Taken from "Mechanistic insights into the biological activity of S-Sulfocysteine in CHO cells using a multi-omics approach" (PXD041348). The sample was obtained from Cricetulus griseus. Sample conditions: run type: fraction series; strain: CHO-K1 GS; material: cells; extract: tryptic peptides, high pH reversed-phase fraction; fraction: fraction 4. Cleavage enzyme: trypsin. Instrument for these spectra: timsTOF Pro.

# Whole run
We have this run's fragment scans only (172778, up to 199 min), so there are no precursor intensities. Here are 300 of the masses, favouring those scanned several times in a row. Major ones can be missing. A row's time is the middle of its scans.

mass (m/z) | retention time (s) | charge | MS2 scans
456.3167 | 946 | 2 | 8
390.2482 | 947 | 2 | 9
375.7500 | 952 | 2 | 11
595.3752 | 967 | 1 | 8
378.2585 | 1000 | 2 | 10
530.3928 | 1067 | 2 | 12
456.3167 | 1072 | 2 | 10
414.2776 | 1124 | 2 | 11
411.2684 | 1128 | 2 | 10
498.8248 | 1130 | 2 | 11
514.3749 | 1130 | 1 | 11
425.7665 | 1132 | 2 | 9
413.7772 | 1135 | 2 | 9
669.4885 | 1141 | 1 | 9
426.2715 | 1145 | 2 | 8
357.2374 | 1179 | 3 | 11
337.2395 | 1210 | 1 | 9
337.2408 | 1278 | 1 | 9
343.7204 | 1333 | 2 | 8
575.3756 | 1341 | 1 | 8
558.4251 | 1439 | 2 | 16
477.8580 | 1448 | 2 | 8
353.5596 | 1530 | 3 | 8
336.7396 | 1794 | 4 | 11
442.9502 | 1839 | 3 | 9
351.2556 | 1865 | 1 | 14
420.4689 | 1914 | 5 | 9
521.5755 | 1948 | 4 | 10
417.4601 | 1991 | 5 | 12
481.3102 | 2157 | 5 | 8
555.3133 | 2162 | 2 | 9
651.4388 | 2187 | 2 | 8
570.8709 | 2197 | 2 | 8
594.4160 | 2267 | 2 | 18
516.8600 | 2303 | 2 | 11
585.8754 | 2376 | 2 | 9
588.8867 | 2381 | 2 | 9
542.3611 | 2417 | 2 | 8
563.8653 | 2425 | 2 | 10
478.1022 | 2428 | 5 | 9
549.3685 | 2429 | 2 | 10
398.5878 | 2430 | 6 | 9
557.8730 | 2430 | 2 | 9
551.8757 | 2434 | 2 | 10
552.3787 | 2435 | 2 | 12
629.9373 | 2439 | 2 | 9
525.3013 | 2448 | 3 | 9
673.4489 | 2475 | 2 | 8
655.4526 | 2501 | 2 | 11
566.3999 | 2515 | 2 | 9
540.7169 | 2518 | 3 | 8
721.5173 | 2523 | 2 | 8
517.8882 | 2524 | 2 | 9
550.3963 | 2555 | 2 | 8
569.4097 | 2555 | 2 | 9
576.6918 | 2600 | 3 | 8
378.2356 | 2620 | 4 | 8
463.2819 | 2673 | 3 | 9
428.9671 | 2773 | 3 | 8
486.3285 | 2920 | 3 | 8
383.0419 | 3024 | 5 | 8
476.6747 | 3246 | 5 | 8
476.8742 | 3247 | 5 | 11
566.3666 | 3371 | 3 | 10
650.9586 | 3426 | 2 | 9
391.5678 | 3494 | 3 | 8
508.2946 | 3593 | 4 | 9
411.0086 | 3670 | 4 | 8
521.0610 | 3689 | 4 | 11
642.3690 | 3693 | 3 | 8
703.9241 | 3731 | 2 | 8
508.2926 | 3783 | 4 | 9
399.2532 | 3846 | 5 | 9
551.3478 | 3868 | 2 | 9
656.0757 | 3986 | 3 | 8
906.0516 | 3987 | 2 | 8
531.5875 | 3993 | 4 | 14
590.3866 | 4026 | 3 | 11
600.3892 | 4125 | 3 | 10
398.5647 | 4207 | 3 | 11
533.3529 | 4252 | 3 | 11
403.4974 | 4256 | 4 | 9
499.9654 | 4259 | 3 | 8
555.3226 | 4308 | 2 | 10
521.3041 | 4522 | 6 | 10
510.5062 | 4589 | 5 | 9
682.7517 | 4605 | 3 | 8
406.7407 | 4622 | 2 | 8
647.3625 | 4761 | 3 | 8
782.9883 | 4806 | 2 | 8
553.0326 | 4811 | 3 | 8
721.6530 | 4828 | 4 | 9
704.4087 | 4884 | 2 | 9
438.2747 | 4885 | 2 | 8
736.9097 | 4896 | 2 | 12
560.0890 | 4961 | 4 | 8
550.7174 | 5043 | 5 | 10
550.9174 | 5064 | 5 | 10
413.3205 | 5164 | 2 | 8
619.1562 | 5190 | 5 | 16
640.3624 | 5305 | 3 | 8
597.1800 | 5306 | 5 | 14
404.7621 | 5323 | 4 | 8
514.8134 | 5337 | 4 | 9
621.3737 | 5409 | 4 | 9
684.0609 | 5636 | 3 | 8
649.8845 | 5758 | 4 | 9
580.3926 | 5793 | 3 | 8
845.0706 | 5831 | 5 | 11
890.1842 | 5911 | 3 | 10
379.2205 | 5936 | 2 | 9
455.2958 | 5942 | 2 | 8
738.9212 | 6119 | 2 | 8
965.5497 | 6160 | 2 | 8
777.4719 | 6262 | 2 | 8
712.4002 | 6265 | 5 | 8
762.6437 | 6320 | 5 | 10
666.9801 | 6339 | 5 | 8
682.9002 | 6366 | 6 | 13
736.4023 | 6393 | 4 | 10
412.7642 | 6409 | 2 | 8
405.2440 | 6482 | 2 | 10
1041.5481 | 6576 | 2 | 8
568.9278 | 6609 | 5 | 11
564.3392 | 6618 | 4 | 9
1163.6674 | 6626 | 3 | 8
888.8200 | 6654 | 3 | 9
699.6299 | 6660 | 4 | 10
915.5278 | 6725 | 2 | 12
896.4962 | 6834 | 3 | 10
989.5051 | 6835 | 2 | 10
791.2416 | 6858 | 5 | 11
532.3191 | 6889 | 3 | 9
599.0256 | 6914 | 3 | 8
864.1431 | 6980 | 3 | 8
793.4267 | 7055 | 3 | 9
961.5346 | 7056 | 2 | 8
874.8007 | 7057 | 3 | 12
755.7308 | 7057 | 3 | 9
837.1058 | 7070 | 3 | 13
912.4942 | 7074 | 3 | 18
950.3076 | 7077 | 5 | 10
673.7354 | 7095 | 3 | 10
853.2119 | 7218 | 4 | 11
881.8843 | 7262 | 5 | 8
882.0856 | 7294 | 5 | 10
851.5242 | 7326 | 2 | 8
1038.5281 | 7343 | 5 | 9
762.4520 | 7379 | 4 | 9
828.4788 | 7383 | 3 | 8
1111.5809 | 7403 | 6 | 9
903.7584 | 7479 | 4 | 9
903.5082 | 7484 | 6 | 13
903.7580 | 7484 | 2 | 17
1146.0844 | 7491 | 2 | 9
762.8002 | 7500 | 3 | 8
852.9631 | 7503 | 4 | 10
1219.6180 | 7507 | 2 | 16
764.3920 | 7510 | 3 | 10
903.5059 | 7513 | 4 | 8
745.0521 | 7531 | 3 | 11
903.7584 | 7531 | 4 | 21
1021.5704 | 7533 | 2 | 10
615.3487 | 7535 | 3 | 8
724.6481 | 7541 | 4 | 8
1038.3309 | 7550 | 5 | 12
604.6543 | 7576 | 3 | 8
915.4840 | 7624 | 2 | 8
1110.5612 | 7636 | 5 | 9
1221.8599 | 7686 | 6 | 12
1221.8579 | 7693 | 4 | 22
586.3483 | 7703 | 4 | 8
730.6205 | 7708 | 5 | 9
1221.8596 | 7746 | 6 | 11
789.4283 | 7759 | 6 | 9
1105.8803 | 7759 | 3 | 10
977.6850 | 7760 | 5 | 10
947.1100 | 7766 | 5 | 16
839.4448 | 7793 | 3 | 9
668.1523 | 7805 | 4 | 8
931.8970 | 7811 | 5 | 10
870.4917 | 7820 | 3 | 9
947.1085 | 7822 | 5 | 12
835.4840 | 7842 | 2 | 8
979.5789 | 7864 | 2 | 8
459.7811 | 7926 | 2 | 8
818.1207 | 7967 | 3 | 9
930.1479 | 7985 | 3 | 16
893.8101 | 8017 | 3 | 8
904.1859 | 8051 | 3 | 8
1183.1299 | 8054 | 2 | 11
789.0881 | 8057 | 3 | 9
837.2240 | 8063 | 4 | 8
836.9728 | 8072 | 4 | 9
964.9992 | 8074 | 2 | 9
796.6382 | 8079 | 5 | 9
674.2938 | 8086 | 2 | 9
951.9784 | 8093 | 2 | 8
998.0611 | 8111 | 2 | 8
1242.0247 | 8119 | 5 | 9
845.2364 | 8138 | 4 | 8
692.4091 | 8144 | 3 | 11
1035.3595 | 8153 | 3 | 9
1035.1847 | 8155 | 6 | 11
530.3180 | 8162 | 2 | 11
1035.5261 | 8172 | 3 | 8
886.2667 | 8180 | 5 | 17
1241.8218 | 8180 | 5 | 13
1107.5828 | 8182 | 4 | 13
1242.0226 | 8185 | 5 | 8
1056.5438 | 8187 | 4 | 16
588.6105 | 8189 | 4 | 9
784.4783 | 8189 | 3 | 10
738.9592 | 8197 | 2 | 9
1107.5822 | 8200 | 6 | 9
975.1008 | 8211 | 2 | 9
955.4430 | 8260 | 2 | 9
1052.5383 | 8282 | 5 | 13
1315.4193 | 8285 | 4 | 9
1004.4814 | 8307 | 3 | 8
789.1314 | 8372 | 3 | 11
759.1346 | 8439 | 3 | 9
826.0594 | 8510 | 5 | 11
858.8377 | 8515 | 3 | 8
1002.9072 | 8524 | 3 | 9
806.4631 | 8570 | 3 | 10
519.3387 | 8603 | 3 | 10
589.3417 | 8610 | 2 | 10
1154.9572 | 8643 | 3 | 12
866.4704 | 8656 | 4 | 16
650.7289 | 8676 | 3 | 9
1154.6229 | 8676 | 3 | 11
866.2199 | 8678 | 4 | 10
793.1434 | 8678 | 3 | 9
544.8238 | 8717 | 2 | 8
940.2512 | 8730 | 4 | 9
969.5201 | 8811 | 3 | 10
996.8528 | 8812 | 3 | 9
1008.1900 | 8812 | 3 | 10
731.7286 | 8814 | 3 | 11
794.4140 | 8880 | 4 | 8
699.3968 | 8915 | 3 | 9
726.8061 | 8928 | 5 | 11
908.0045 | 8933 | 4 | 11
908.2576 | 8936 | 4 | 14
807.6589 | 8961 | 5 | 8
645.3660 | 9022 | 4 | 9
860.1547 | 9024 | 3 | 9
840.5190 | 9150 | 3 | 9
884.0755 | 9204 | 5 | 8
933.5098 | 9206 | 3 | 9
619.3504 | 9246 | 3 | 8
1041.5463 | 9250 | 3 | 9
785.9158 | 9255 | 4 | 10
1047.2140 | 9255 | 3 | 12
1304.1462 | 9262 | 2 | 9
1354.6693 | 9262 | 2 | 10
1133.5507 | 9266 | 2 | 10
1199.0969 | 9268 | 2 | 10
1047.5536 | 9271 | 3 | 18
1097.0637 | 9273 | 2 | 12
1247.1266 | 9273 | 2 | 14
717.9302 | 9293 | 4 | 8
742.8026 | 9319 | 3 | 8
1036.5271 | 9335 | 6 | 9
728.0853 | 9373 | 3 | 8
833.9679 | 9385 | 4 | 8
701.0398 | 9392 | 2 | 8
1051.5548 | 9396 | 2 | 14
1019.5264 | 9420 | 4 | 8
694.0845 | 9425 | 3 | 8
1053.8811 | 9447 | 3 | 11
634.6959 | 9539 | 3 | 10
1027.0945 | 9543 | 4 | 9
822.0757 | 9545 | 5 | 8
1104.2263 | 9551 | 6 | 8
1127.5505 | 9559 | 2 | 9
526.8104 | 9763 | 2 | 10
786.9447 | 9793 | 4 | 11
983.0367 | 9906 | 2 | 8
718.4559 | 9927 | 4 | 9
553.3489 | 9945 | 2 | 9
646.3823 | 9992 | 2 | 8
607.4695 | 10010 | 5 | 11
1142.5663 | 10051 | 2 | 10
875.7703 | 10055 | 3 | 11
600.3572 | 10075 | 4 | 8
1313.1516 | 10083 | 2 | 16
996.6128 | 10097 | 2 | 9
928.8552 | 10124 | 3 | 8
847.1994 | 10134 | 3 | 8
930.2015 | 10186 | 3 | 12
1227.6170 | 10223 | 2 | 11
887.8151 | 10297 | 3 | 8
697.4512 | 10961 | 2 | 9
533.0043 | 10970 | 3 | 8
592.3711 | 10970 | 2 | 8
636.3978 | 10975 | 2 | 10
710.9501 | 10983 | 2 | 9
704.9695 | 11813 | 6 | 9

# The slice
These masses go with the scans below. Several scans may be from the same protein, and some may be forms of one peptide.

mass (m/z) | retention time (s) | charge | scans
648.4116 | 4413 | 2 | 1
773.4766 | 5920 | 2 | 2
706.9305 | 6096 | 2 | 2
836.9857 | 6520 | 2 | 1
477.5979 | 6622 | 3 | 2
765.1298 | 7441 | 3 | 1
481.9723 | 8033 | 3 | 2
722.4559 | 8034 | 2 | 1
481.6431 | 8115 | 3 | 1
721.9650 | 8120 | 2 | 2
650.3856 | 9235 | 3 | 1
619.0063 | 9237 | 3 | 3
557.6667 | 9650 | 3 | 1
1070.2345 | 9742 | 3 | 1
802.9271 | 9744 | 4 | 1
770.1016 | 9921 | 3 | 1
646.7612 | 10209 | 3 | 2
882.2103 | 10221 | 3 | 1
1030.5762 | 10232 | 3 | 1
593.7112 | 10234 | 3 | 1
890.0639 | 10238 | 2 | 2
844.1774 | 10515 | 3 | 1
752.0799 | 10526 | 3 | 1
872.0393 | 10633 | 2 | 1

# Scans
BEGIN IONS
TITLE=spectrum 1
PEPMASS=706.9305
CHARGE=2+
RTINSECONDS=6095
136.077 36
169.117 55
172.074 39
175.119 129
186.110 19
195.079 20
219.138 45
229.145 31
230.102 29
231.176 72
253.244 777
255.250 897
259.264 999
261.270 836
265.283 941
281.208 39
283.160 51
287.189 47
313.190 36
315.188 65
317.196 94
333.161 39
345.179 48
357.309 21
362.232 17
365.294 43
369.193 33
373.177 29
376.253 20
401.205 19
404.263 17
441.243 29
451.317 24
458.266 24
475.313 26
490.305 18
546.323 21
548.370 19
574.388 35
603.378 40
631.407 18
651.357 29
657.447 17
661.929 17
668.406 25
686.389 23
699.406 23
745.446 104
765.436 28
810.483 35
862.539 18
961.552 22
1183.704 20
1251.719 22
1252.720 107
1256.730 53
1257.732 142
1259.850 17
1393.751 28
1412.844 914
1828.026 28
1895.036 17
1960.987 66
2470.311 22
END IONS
Best match: [TMTpro]-GLVGNPLPSVR (confidence 90%)
Fragment assignments: y1 = 175.119; y4 = 458.266; y6 = 668.406; b1 = 362.232; b2 = 475.313; b3 = 574.388; b4 = 631.407; b5 = 745.446; y4-NH3 = 441.243; y7-NH3 = 765.436; prec = 1412.844

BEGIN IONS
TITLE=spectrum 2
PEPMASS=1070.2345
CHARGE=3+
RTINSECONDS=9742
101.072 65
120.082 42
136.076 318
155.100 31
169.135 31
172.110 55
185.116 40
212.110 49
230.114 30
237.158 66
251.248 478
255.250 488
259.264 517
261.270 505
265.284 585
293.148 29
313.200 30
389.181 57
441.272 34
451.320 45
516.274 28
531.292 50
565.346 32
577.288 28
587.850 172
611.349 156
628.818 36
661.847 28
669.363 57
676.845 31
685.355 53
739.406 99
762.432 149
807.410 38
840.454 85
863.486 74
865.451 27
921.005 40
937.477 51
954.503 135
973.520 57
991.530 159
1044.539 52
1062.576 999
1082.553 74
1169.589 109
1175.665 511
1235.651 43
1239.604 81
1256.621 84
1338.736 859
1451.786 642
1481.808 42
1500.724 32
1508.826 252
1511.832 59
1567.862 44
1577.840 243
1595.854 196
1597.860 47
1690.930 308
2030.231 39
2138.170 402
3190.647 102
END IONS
Best match: [TMTpro]-SELQTQALYIGSLMLSSQNTQC[Carbamidomethyl]K[TMTpro] (confidence 99%)
Fragment assignments: y1 = 451.320; y2 = 611.349; y3 = 739.406; y4 = 840.454; y5 = 954.503; y6 = 1082.553; y7 = 1169.589; y8 = 1256.621; y8 2+ = 628.818; y9 2+ = 685.355; y10 = 1500.724; y11 2+ = 807.410; b4 = 762.432; b5 = 863.486; b6 = 991.530; b7 = 1062.576; b8 = 1175.665; b9 = 1338.736; b10 = 1451.786; b11 = 1508.826; b12 = 1595.854; y5-NH3 = 937.477; y8-NH3 = 1239.604; y9-NH3 2+ = 676.845; b6-H2O = 973.520; b12-H2O = 1577.840; b13-H2O = 1690.930; a12 = 1567.862; int(QT) = 230.114; Imm-Q = 101.072; Imm-Y = 136.076

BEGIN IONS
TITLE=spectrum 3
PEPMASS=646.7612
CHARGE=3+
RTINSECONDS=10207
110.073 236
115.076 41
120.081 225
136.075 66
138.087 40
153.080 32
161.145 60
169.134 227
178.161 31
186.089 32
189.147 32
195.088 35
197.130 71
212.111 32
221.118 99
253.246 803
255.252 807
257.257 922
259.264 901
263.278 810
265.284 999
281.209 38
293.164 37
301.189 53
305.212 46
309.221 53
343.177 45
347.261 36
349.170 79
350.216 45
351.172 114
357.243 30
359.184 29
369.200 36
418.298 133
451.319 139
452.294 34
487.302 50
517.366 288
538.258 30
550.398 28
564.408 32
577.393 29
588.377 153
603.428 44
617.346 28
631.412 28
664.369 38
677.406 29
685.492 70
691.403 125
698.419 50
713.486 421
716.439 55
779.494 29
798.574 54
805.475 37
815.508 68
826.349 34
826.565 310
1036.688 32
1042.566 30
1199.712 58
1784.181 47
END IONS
Best match: [TMTpro]-LVPVLLAIVQHK[TMTpro] (confidence 99%)
Fragment assignments: y1 = 451.319; y2 = 588.377; y3 = 716.439; y4 = 815.508; b1 = 418.298; b2 = 517.366; b4 = 713.486; b5 = 826.565; a4 = 685.492; a5 = 798.574; Imm-H = 110.073; cleaved tag = 305.212

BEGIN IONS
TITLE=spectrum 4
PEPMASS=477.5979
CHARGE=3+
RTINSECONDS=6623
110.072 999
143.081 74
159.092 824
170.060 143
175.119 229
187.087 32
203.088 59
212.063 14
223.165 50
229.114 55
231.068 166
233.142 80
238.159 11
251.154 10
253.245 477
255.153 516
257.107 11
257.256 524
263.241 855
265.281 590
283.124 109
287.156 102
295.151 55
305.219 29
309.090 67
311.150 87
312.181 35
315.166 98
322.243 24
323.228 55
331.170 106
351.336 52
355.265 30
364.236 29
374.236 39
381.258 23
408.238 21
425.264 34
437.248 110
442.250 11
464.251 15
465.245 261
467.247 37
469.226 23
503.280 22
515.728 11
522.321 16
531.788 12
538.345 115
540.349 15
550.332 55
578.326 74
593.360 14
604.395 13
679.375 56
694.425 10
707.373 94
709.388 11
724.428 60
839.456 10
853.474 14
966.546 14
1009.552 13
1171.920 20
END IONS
Best match: [TMTpro]-C[Carbamidomethyl]LEWLIHR (confidence 99%)
Fragment assignments: y1 = 175.119; y2 = 312.181; y3 = 425.264; y4 = 538.345; y5 = 724.428; y6 = 853.474; y7 = 966.546; b1 = 465.245; b2 = 578.326; b3 = 707.373; y2-NH3 = 295.151; y3-NH3 = 408.238; a1 = 437.248; a2 = 550.332; a3 = 679.375; int(LIH) = 364.236; Imm-H = 110.072; Imm-W = 159.092

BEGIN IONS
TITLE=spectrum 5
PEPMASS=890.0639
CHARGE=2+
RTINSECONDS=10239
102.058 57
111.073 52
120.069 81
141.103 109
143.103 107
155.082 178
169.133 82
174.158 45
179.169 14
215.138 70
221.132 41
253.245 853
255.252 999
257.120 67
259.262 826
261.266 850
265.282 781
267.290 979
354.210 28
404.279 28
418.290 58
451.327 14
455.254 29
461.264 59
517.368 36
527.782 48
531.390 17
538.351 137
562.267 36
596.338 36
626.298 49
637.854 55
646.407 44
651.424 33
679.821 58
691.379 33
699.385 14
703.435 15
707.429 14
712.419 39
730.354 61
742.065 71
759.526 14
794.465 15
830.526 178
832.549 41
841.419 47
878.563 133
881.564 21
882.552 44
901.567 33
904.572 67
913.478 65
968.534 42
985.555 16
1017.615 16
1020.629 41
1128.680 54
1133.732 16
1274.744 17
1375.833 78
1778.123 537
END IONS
Best match: [TMTpro]-VLELAANILSK[TMTpro] (confidence 90%)
Fragment assignments: y1 = 451.327; y2 = 538.351; y3 = 651.424; y5 = 878.563; y7 = 1020.629; y8 = 1133.732; y10 = 1375.833; b1 = 404.279; b2 = 517.368; b3 = 646.407; b5 = 830.526; b6 = 901.567; b8 = 1128.680; prec-NH3 2+ = 881.564

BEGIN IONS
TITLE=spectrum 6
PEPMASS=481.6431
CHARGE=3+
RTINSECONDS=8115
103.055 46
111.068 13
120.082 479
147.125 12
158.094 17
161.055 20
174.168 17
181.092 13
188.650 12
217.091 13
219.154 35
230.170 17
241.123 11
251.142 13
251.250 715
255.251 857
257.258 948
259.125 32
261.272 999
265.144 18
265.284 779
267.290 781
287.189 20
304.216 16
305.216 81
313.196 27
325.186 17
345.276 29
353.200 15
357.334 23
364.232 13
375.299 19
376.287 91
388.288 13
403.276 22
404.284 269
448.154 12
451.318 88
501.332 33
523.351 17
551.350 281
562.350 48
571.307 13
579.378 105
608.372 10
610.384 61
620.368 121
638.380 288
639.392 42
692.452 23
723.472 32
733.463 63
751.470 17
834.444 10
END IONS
Best match: [TMTpro]-VFSLLQK[TMTpro] (confidence 99%)
Fragment assignments: y1 = 451.318; y2 = 579.378; y3 = 692.452; y4 2+ = 403.276; b1 = 404.284; b2 = 551.350; b3 = 638.380; b4 = 751.470; y2-NH3 = 562.350; b3-H2O = 620.368; b4-H2O = 733.463; a1 = 376.287; a2 = 523.351; a3 = 610.384; a4 = 723.472; Imm-F = 120.082; cleaved tag = 305.216

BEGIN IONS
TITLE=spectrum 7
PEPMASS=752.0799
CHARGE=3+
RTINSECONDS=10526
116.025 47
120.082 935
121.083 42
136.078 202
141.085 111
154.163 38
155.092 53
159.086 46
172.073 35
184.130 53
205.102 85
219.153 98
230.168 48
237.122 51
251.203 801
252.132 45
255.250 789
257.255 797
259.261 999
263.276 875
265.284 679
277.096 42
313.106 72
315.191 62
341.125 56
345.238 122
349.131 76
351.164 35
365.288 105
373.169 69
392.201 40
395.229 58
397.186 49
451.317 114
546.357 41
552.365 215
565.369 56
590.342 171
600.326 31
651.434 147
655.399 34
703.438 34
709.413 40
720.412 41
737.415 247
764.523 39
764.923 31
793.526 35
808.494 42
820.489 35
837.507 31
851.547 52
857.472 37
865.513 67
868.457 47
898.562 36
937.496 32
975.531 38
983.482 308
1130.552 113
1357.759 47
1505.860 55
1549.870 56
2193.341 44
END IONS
Best match: [TMTpro]-DLGFMDFIC[Carbamidomethyl]SLVTK[TMTpro] (confidence 99%)
Fragment assignments: y1 = 451.317; y2 = 552.365; y3 = 651.434; y4 = 764.523; y5 = 851.547; b3 = 590.342; b4 = 737.415; b5 = 868.457; b6 = 983.482; b7 = 1130.552; Imm-F = 120.082

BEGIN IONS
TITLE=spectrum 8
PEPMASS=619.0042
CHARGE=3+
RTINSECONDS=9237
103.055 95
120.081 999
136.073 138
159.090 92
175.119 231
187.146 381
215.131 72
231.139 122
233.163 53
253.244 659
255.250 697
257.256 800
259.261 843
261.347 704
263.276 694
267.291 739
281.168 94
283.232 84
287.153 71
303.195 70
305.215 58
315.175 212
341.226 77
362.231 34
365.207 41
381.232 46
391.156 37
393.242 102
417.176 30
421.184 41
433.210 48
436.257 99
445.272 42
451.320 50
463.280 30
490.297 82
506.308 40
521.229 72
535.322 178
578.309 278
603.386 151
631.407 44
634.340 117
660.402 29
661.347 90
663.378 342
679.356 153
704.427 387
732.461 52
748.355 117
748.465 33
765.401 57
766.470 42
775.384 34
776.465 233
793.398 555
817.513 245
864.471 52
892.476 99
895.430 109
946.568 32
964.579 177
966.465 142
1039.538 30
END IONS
Best match: [TMTpro]-MVQLLAFNLSSGDR (confidence 99%)
Fragment assignments: y1 = 175.119; y5 = 521.229; y7 = 748.355; y8 = 895.430; y9 = 966.465; b1 = 436.257; b2 = 535.322; b3 = 663.378; b4 = 776.465; y4-NH3 = 417.176; a4 = 748.465; Imm-F = 120.081; cleaved tag = 305.215
Another precursor seems to contribute: [TMTpro]-GTDTNVFITILTTR/3 at m/z 619.35, with b2 = 463.280; y4 = 490.297; b3 = 578.309; y5 = 603.386; b4 = 679.356; y6 = 704.427; b5 = 793.398; y7 = 817.513; y8 = 964.579; b7 = 1039.538

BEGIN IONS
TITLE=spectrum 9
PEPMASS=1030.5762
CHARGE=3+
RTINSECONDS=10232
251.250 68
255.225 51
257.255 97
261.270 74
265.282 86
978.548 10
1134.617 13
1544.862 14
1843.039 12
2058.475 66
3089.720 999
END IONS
Best match: [TMTpro]-AYDMLDK[TMTpro]VNALLPTETFVSVVR (confidence 60%); other (confidence 40%)
Fragment assignments: y10 = 1134.617; b8 = 1544.862; b11 = 1843.039; b12 2+ = 978.548; prec = 3089.720

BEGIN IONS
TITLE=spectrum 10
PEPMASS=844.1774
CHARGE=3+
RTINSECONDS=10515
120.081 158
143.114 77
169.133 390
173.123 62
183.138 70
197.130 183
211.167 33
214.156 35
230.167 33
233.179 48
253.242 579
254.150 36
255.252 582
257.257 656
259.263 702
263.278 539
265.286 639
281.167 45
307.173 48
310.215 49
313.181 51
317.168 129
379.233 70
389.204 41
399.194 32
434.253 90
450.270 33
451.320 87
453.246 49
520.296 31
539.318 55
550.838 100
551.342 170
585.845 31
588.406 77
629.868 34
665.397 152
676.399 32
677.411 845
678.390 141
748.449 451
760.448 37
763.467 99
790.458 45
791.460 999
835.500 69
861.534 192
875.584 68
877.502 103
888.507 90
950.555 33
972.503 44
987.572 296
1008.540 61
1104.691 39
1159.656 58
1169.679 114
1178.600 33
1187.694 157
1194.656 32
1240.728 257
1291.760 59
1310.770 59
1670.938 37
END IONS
Best match: [TMTpro]-EPFIPVLSAAVQLIAPEK[TMTpro] (confidence 99%)
Fragment assignments: y1 = 451.320; y3 = 677.411; y4 = 748.449; y5 = 861.534; b1 = 434.253; b4 = 791.460; b5 = 888.507; b6 = 987.572; b8 = 1187.694; y12-H2O 2+ = 763.467; b8-H2O = 1169.679; b9-H2O = 1240.728; int(PVLSAA) = 539.318; Imm-F = 120.081

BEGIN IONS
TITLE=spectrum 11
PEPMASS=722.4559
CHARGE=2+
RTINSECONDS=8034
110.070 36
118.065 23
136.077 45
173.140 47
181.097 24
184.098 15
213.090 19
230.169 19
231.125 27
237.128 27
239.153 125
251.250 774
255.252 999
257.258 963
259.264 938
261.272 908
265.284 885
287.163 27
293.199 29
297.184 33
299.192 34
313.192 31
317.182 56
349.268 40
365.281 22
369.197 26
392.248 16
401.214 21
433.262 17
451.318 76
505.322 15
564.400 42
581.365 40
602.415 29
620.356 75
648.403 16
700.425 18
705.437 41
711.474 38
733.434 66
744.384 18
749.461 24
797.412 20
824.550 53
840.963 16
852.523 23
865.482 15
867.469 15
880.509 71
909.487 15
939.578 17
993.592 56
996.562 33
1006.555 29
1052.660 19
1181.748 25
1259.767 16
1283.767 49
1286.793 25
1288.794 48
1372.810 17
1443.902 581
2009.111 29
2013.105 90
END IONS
Best match: [TMTpro]-SLDLFIK[TMTpro] (confidence 90%)
Fragment assignments: y1 = 451.318; y2 = 564.400; y3 = 711.474; y4 = 824.550; y5 = 939.578; y6 = 1052.660; b1 = 392.248; b2 = 505.322; b3 = 620.356; b4 = 733.434; b5 = 880.509; b6 = 993.592; prec = 1443.902

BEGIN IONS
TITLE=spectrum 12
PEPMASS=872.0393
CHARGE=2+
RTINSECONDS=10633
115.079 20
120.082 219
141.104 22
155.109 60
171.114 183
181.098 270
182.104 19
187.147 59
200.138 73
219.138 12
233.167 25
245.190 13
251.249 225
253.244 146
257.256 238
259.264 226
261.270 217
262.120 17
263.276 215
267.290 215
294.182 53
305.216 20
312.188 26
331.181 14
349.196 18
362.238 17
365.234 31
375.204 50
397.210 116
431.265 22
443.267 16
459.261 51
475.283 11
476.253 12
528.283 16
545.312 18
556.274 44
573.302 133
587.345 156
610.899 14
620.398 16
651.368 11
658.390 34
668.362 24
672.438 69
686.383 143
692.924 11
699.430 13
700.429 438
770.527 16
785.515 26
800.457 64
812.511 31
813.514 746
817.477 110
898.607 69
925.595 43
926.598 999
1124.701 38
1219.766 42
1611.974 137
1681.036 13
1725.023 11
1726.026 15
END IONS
Best match: [TMTpro]-GPQILIPTLFNLL (confidence 99%)
Fragment assignments: y2 = 245.190; y7 = 817.477; b1 = 362.238; b3 = 587.345; b4 = 700.429; b5 = 813.514; b6 = 926.598; b8 = 1124.701; b12 = 1611.974; y7-NH3 = 800.457; b9-H2O = 1219.766; a4 = 672.438; a5 = 785.515; a6 = 898.607; int(FN) = 262.120; int(LFN) = 375.204; int(PTLF) = 459.261; int(TLFN) = 476.253; int(PTLFN) = 573.302; int(PTLFNL) = 686.383; Imm-F = 120.082; cleaved tag = 305.216

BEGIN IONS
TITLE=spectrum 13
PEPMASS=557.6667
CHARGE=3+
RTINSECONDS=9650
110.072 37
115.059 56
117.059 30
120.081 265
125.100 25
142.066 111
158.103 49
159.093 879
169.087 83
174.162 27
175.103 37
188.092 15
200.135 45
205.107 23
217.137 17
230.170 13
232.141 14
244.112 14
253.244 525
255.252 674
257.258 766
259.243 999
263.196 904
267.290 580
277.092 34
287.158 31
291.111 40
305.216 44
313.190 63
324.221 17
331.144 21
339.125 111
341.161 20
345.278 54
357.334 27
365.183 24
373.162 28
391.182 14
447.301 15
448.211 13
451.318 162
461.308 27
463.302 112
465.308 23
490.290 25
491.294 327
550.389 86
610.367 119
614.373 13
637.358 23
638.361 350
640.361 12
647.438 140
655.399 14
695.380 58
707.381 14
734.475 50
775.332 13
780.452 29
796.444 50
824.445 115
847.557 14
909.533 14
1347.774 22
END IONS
Best match: [TMTpro]-WFWLSPVK[TMTpro] (confidence 99%)
Fragment assignments: y1 = 451.318; y2 = 550.389; y3 = 647.438; y3 2+ = 324.221; y4 = 734.475; y5 = 847.557; b1 = 491.294; b2 = 638.361; b3 = 824.445; a1 = 463.302; a2 = 610.367; a3 = 796.444; Imm-F = 120.081; Imm-W = 159.093; cleaved tag = 305.216

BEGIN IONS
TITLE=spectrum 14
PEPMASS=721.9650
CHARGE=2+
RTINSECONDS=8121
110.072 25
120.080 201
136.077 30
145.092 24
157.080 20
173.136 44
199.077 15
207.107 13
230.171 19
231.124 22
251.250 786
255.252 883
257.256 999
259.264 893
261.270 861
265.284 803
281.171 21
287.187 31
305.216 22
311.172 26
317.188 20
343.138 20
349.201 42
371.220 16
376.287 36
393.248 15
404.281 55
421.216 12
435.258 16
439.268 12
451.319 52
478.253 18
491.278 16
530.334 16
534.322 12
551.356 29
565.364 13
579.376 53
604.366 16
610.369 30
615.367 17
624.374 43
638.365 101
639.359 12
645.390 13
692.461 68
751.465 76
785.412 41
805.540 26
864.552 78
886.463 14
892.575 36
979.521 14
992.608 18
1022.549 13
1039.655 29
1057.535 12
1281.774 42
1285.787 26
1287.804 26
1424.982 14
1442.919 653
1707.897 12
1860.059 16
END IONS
Same neutral mass as scan 6, in a different charge state and at about the same time. Shared peaks include that scan's b1, b2, b4, y1, y2 and y3.
Best match: [TMTpro]-VFSLLQK[TMTpro] (confidence 90%)
Fragment assignments: y1 = 451.319; y2 = 579.376; y3 = 692.461; y4 = 805.540; y5 = 892.575; y6 = 1039.655; b1 = 404.281; b2 = 551.356; b4 = 751.465; b5 = 864.552; b6 = 992.608; a1 = 376.287; prec = 1442.919; Imm-F = 120.080; cleaved tag = 305.216

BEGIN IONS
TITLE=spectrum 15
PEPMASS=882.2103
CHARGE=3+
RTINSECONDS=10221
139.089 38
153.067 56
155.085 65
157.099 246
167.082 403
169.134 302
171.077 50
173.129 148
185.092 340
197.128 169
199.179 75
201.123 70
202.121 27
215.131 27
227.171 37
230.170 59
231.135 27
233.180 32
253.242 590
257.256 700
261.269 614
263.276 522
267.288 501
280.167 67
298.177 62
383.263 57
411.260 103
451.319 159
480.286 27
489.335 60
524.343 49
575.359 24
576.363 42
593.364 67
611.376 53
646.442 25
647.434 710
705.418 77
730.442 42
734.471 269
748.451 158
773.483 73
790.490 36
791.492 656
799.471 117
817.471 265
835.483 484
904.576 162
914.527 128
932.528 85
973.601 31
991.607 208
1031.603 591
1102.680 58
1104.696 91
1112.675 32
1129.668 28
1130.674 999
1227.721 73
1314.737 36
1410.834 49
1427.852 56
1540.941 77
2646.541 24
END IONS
Best match: [TMTpro]-LASATSPVVPSLLLSLGSPVK[TMTpro] (confidence 99%)
Fragment assignments: y1 = 451.319; y3 = 647.434; y4 = 734.471; y5 = 791.492; y6 = 904.576; y7 = 991.607; y8 = 1104.696; b2 = 489.335; b3 = 576.363; b5 = 748.451; b6 = 835.483; b7 = 932.528; b8 = 1031.603; b9 = 1130.674; b10 = 1227.721; b12 = 1427.852; y5-H2O = 773.483; y7-H2O = 973.601; b5-H2O = 730.442; b6-H2O = 817.471; b7-H2O = 914.527; a9 = 1102.680; int(SP-H2O) = 167.082; int(PV-CO) = 169.134; int(SL-CO) = 173.129; int(SP) = 185.092; int(PV) = 197.128; int(SL) = 201.123; int(PSL-H2O) = 280.167; int(PSL) = 298.177; int(PSLL) = 411.260; int(PSLLL) = 524.343; int(PVVPSL) = 593.364; int(PSLLLS) = 611.376

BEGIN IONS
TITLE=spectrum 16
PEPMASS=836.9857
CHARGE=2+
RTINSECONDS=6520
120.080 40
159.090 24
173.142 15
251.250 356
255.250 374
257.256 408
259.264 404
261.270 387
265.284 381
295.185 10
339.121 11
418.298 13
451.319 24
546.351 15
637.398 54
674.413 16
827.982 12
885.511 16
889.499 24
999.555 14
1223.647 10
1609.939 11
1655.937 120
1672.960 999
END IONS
Best match: [TMTpro]-LQQNTFWK[TMTpro] (confidence 90%)
Fragment assignments: y1 = 451.319; y2 = 637.398; y4 = 885.511; y5 = 999.555; b1 = 418.298; b2 = 546.351; b3 = 674.413; b5 = 889.499; prec-H2O 2+ = 827.982; prec = 1672.960; Imm-F = 120.080; Imm-W = 159.090

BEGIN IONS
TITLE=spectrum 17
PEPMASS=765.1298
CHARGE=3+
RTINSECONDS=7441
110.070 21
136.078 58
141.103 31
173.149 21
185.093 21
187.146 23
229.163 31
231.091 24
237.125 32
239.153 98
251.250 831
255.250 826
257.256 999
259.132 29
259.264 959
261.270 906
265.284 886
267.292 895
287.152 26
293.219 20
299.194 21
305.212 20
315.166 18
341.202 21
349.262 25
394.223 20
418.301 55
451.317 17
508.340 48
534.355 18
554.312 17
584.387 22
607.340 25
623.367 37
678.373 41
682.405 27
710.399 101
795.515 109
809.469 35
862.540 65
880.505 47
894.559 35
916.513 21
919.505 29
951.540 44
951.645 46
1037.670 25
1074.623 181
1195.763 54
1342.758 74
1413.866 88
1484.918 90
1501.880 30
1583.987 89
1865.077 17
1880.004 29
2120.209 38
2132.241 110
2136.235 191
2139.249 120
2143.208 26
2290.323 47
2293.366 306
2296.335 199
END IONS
Best match: [TMTpro]-ITK[TMTpro]PFFAAVSDGK[TMTpro] (confidence 90%)
Fragment assignments: y1 = 451.317; y2 = 508.340; y3 = 623.367; y4 = 710.399; y5 = 809.469; y6 = 880.505; y7 = 951.540; b1 = 418.301; b3 = 951.645; b5 = 1195.763; b7 = 1413.866; b8 = 1484.918; b9 = 1583.987; prec = 2293.366; cleaved tag = 305.212

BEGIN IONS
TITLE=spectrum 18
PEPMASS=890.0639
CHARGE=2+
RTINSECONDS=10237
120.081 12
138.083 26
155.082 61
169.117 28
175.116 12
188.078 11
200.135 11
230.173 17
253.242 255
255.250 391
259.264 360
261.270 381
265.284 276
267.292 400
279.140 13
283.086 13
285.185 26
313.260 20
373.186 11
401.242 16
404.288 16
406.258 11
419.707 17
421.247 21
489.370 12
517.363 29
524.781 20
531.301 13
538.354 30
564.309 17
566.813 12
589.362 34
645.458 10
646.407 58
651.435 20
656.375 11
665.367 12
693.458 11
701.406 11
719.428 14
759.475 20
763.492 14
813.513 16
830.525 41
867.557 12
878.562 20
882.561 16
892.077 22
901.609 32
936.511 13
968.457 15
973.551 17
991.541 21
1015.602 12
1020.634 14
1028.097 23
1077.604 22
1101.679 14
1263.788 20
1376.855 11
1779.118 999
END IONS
Same precursor as scan 5 and at about the same time. Recurring here: that scan's b1, b2, b3, b5, y2, y3, y5 and y7.
Best match: [TMTpro]-VLELAANILSK[TMTpro] (confidence 90%)
Fragment assignments: y2 = 538.354; y3 = 651.435; y5 = 878.562; y7 = 1020.634; b1 = 404.288; b2 = 517.363; b3 = 646.407; b5 = 830.525; b7 = 1015.602; a2 = 489.370; prec = 1779.118

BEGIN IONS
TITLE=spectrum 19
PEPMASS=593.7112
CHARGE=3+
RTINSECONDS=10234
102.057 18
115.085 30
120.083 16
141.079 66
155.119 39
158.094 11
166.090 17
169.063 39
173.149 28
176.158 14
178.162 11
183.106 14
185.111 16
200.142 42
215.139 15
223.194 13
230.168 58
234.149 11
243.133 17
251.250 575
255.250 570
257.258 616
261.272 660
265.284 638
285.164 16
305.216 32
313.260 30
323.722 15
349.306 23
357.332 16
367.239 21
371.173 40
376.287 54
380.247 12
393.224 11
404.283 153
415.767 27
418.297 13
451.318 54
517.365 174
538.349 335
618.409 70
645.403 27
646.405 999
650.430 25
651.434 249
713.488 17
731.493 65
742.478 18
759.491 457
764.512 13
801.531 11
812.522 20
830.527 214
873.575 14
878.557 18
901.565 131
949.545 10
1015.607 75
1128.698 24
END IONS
Same neutral mass as scan 5, in a different charge state and at about the same time. Shared peaks include scan 5's b3, b5, b6, b8, y1, y2, y3 and y5.
Best match: [TMTpro]-VLELAANILSK[TMTpro] (confidence 99%)
Fragment assignments: y1 = 451.318; y2 = 538.349; y3 = 651.434; y4 = 764.512; y5 = 878.557; b1 = 404.283; b2 = 517.365; b3 = 646.405; b4 = 759.491; b5 = 830.527; b6 = 901.565; b7 = 1015.607; b8 = 1128.698; b5-H2O = 812.522; a1 = 376.287; a3 = 618.409; a4 = 731.493; a6 = 873.575; int(LE-CO) = 215.139; int(LE) = 243.133; cleaved tag = 305.216

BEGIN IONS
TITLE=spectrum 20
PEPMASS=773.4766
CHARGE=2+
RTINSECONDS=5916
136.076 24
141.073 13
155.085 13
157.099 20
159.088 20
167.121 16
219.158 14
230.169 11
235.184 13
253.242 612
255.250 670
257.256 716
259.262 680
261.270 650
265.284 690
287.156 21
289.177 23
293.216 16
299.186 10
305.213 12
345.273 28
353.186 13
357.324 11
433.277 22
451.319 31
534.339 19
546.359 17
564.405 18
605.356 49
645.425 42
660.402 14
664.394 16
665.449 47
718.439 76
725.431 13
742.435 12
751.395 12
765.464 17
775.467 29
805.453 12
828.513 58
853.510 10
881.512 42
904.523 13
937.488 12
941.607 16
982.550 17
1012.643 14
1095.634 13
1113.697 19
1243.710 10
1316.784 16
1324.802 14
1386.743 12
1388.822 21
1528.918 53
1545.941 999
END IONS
Best match: [TMTpro]-QTALYTLK[TMTpro] (confidence 90%)
Fragment assignments: y1 = 451.319; y2 = 564.405; y3 = 665.449; y4 = 828.513; y5 = 941.607; y6 = 1012.643; b1 = 433.277; b3 = 605.356; b4 = 718.439; b5 = 881.512; b6 = 982.550; b7 = 1095.634; a5 = 853.510; prec = 1545.941; Imm-Y = 136.076; cleaved tag = 305.213

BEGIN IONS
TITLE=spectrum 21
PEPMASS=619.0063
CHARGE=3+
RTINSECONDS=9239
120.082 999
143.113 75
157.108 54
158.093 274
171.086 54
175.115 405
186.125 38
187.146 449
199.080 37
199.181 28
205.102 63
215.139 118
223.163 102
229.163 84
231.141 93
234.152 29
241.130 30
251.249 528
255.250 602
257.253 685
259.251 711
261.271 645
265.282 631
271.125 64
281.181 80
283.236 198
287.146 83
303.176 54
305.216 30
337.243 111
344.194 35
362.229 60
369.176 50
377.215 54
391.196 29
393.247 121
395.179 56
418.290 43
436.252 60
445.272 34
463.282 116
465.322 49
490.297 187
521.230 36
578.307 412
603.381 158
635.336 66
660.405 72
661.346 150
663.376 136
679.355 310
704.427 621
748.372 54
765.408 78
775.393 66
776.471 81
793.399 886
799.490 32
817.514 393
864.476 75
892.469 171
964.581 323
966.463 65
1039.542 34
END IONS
The same precursor as scan 8 and at about the same time. Shared peaks include scan 8's b1, b3, b4, y5, y7 and y9.
Best match: [TMTpro]-MVQLLAFNLSSGDR (confidence 90%)
Fragment assignments: y5 = 521.230; y7 = 748.372; y9 = 966.463; b1 = 436.252; b3 = 663.376; b4 = 776.471; y1-H2O = 157.108; y1-NH3 = 158.093; Imm-F = 120.082; cleaved tag = 305.216
Another precursor seems to contribute: [TMTpro]-GTDTNVFITILTTR/3 at m/z 619.35, with y3 = 377.215; b2 = 463.282; y4 = 490.297; b3 = 578.307; y5 = 603.381; b4 = 679.355; y6 = 704.427; b5 = 793.399; y7 = 817.514; b6 = 892.469; y8 = 964.581; b7 = 1039.542

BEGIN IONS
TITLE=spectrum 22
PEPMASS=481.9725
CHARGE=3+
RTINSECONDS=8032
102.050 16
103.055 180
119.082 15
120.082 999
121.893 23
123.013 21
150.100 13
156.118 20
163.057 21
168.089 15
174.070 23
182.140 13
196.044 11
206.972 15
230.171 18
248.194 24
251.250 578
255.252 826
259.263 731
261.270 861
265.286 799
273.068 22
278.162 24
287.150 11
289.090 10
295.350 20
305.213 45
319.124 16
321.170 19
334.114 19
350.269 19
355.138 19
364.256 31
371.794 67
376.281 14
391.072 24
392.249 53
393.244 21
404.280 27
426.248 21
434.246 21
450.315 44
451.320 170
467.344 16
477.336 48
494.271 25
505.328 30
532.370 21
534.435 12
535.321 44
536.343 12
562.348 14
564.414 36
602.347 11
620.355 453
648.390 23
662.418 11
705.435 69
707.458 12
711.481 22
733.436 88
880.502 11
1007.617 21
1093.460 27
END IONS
Same neutral mass as scan 11, in a different charge state and at about the same time. Shared peaks include that scan's b1, b2, b3, b4, b5, y1, y2 and y3.
Best match: [TMTpro]-SLDLFIK[TMTpro] (confidence 98%)
Fragment assignments: y1 = 451.320; y2 = 564.414; y3 = 711.481; b1 = 392.249; b2 = 505.328; b3 = 620.355; b4 = 733.436; b5 = 880.502; b3-H2O = 602.347; a1 = 364.256; a2 = 477.336; Imm-F = 120.082; cleaved tag = 305.213

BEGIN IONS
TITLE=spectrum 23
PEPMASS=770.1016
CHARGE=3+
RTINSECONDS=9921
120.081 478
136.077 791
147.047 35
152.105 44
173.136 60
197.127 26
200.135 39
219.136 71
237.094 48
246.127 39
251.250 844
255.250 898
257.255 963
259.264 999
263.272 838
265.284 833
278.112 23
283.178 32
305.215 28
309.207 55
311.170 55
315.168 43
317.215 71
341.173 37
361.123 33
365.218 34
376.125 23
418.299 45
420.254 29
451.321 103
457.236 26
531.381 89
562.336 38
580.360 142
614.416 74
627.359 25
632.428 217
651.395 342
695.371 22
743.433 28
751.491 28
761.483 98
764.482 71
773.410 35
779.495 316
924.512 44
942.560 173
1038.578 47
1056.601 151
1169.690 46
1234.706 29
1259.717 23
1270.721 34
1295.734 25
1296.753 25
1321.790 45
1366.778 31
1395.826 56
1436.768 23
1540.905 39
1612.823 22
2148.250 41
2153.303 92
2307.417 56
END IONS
Best match: [TMTpro]-LLTFYNLTNC[Carbamidomethyl]IAEK[TMTpro] (confidence 99%)
Fragment assignments: y1 = 451.321; y2 = 580.360; y3 = 651.395; y4 = 764.482; y5 = 924.512; b1 = 418.299; b2 = 531.381; b3 = 632.428; b4 = 779.495; b5 = 942.560; b6 = 1056.601; b7 = 1169.690; b8 = 1270.721; b3-H2O = 614.416; b4-H2O = 761.483; b9-H2O = 1366.778; int(TNC[Carbamidomethyl]) = 376.125; Imm-F = 120.081; Imm-Y = 136.077; cleaved tag = 305.215

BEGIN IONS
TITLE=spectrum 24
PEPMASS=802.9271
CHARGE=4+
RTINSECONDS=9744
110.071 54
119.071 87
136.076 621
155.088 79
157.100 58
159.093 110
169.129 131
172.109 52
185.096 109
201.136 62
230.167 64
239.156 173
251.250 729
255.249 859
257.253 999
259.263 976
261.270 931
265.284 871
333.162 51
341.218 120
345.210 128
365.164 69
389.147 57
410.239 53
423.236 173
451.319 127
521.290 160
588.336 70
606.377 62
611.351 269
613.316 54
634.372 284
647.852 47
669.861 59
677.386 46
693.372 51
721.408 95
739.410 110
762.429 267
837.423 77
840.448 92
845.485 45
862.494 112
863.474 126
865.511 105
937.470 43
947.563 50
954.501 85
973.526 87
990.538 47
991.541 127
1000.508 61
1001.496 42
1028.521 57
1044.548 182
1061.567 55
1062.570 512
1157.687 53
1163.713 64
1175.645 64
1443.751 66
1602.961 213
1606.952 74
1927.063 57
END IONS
The same neutral mass as scan 2, in a different charge state and at about the same time. Shared peaks include that scan's b6, b7, b8, y1, y2, y3, y4 and y5.
Best match: [TMTpro]-SELQTQALYIGSLMLSSQNTQC[Carbamidomethyl]K[TMTpro] (confidence 99%)
Fragment assignments: y1 = 451.319; y2 = 611.351; y3 = 739.410; y4 = 840.448; y5 = 954.501; b2 = 521.290; b3 = 634.372; b4 = 762.429; b5 = 863.474; b6 = 991.541; b7 = 1062.570; b8 = 1175.645; y5-NH3 = 937.470; b6-H2O = 973.526; b7-H2O = 1044.548; a3 = 606.377; Imm-Y = 136.076

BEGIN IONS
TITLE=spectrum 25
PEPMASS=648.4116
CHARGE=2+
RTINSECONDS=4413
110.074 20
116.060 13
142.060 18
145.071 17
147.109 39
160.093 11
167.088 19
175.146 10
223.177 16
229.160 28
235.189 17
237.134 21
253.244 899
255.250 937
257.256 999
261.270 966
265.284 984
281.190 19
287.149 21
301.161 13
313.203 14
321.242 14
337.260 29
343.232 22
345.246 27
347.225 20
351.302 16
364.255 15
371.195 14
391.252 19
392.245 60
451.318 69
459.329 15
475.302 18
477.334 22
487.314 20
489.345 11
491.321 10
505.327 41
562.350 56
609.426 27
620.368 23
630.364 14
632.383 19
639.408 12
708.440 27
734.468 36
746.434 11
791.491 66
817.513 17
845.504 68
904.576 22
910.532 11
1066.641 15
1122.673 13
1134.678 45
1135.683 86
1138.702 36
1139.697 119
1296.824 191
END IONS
Relative to scan 15, this peptide measures about 1348.80 Da lighter. Recurring here: scan 15's y1, y4, y5 and y6.
Best match: [TMTpro]-SLGSPVK[TMTpro] (confidence 70%); [TMTpro]-SIGSPVK[TMTpro] (confidence 20%)
Mass alone cannot separate the I and L versions.
Fragment assignments under the best match: y1 = 451.318; y4 = 734.468; y5 = 791.491; y6 = 904.576; b1 = 392.245; b2 = 505.327; b3 = 562.350; b5 = 746.434; b6 = 845.504; b2-H2O = 487.314; a2 = 477.334; a6 = 817.513; prec-H2O 2+ = 639.408

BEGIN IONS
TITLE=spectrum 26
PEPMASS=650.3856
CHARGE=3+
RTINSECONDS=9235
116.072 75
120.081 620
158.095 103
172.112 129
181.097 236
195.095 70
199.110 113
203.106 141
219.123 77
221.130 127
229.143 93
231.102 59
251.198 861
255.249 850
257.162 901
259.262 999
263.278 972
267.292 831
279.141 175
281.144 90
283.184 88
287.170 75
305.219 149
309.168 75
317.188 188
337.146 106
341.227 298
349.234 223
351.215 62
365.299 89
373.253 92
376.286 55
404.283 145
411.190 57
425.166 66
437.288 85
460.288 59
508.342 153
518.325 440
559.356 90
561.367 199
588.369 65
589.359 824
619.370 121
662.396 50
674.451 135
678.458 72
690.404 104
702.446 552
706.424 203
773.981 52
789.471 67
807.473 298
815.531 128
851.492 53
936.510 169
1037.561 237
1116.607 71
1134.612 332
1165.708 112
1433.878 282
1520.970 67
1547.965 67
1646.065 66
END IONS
Best match: [TMTpro]-VNALLPTETFVSVVR (confidence 99%)
Fragment assignments: y3 = 373.253; y4 = 460.288; y5 = 559.356; y6 = 706.424; y7 = 807.473; y8 = 936.510; y9 = 1037.561; y10 = 1134.612; b1 = 404.283; b2 = 518.325; b3 = 589.359; b4 = 702.446; b5 = 815.531; y1-NH3 = 158.095; y2-NH3 = 257.162; y10-H2O = 1116.607; a1 = 376.286; a3 = 561.367; a4 = 674.451; Imm-F = 120.081

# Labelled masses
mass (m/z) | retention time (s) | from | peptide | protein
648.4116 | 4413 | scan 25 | [TMTpro]-SLGSPVK[TMTpro] (I or L uncertain) | Heatr1
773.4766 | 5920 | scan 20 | [TMTpro]-QTALYTLK[TMTpro] | Heatr1
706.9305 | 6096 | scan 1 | [TMTpro]-GLVGNPLPSVR | Heatr1
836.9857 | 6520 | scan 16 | [TMTpro]-LQQNTFWK[TMTpro] | Heatr1
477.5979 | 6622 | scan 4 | [TMTpro]-C[Carbamidomethyl]LEWLIHR | Heatr1
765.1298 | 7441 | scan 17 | [TMTpro]-ITK[TMTpro]PFFAAVSDGK[TMTpro] | Heatr1
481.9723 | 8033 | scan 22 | [TMTpro]-SLDLFIK[TMTpro] | Heatr1
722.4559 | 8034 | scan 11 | [TMTpro]-SLDLFIK[TMTpro] | Heatr1
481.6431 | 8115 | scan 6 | [TMTpro]-VFSLLQK[TMTpro] | Heatr1
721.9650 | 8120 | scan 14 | [TMTpro]-VFSLLQK[TMTpro] | Heatr1
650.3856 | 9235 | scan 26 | [TMTpro]-VNALLPTETFVSVVR | Heatr1
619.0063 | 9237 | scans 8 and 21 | [TMTpro]-MVQLLAFNLSSGDR | Heatr1
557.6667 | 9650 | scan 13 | [TMTpro]-WFWLSPVK[TMTpro] | Heatr1
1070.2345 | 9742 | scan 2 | [TMTpro]-SELQTQALYIGSLMLSSQNTQC[Carbamidomethyl]K[TMTpro] | Heatr1
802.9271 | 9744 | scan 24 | [TMTpro]-SELQTQALYIGSLMLSSQNTQC[Carbamidomethyl]K[TMTpro] | Heatr1
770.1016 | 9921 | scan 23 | [TMTpro]-LLTFYNLTNC[Carbamidomethyl]IAEK[TMTpro] | Heatr1
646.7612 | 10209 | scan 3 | [TMTpro]-LVPVLLAIVQHK[TMTpro] | Heatr1
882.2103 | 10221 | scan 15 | [TMTpro]-LASATSPVVPSLLLSLGSPVK[TMTpro] | Heatr1
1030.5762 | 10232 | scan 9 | [TMTpro]-AYDMLDK[TMTpro]VNALLPTETFVSVVR (uncertain) | Heatr1, if the peptide is right
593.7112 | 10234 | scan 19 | [TMTpro]-VLELAANILSK[TMTpro] | Heatr1
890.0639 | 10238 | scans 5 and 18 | [TMTpro]-VLELAANILSK[TMTpro] | Heatr1
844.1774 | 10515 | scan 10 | [TMTpro]-EPFIPVLSAAVQLIAPEK[TMTpro] | Heatr1
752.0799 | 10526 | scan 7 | [TMTpro]-DLGFMDFIC[Carbamidomethyl]SLVTK[TMTpro] | Heatr1
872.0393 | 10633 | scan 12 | [TMTpro]-GPQILIPTLFNLL | Heatr1

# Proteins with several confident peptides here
- Scans 1, 2, 3, 4, 5, 6, 7, 8, 10, 11, 12, 13, 14, 15, 16, 17, 18, 19, 20, 21, 22, 23, 24, 25 and 26: 19 peptides of HEAT repeat-containing protein 1 (Heatr1, A0A8C2MP98). These scans cover residues 113-120, 160-167, 185-198, 575-585, 664-677, 729-735, 887-909, 912-932, 1081-1087, 1110-1122, 1222-1234, 1590-1615, 1626-1633, 1643-1654, 1667-1674, 1686-1703 and 1932-1945 of its 2143 residues. Scan 9 may belong here too.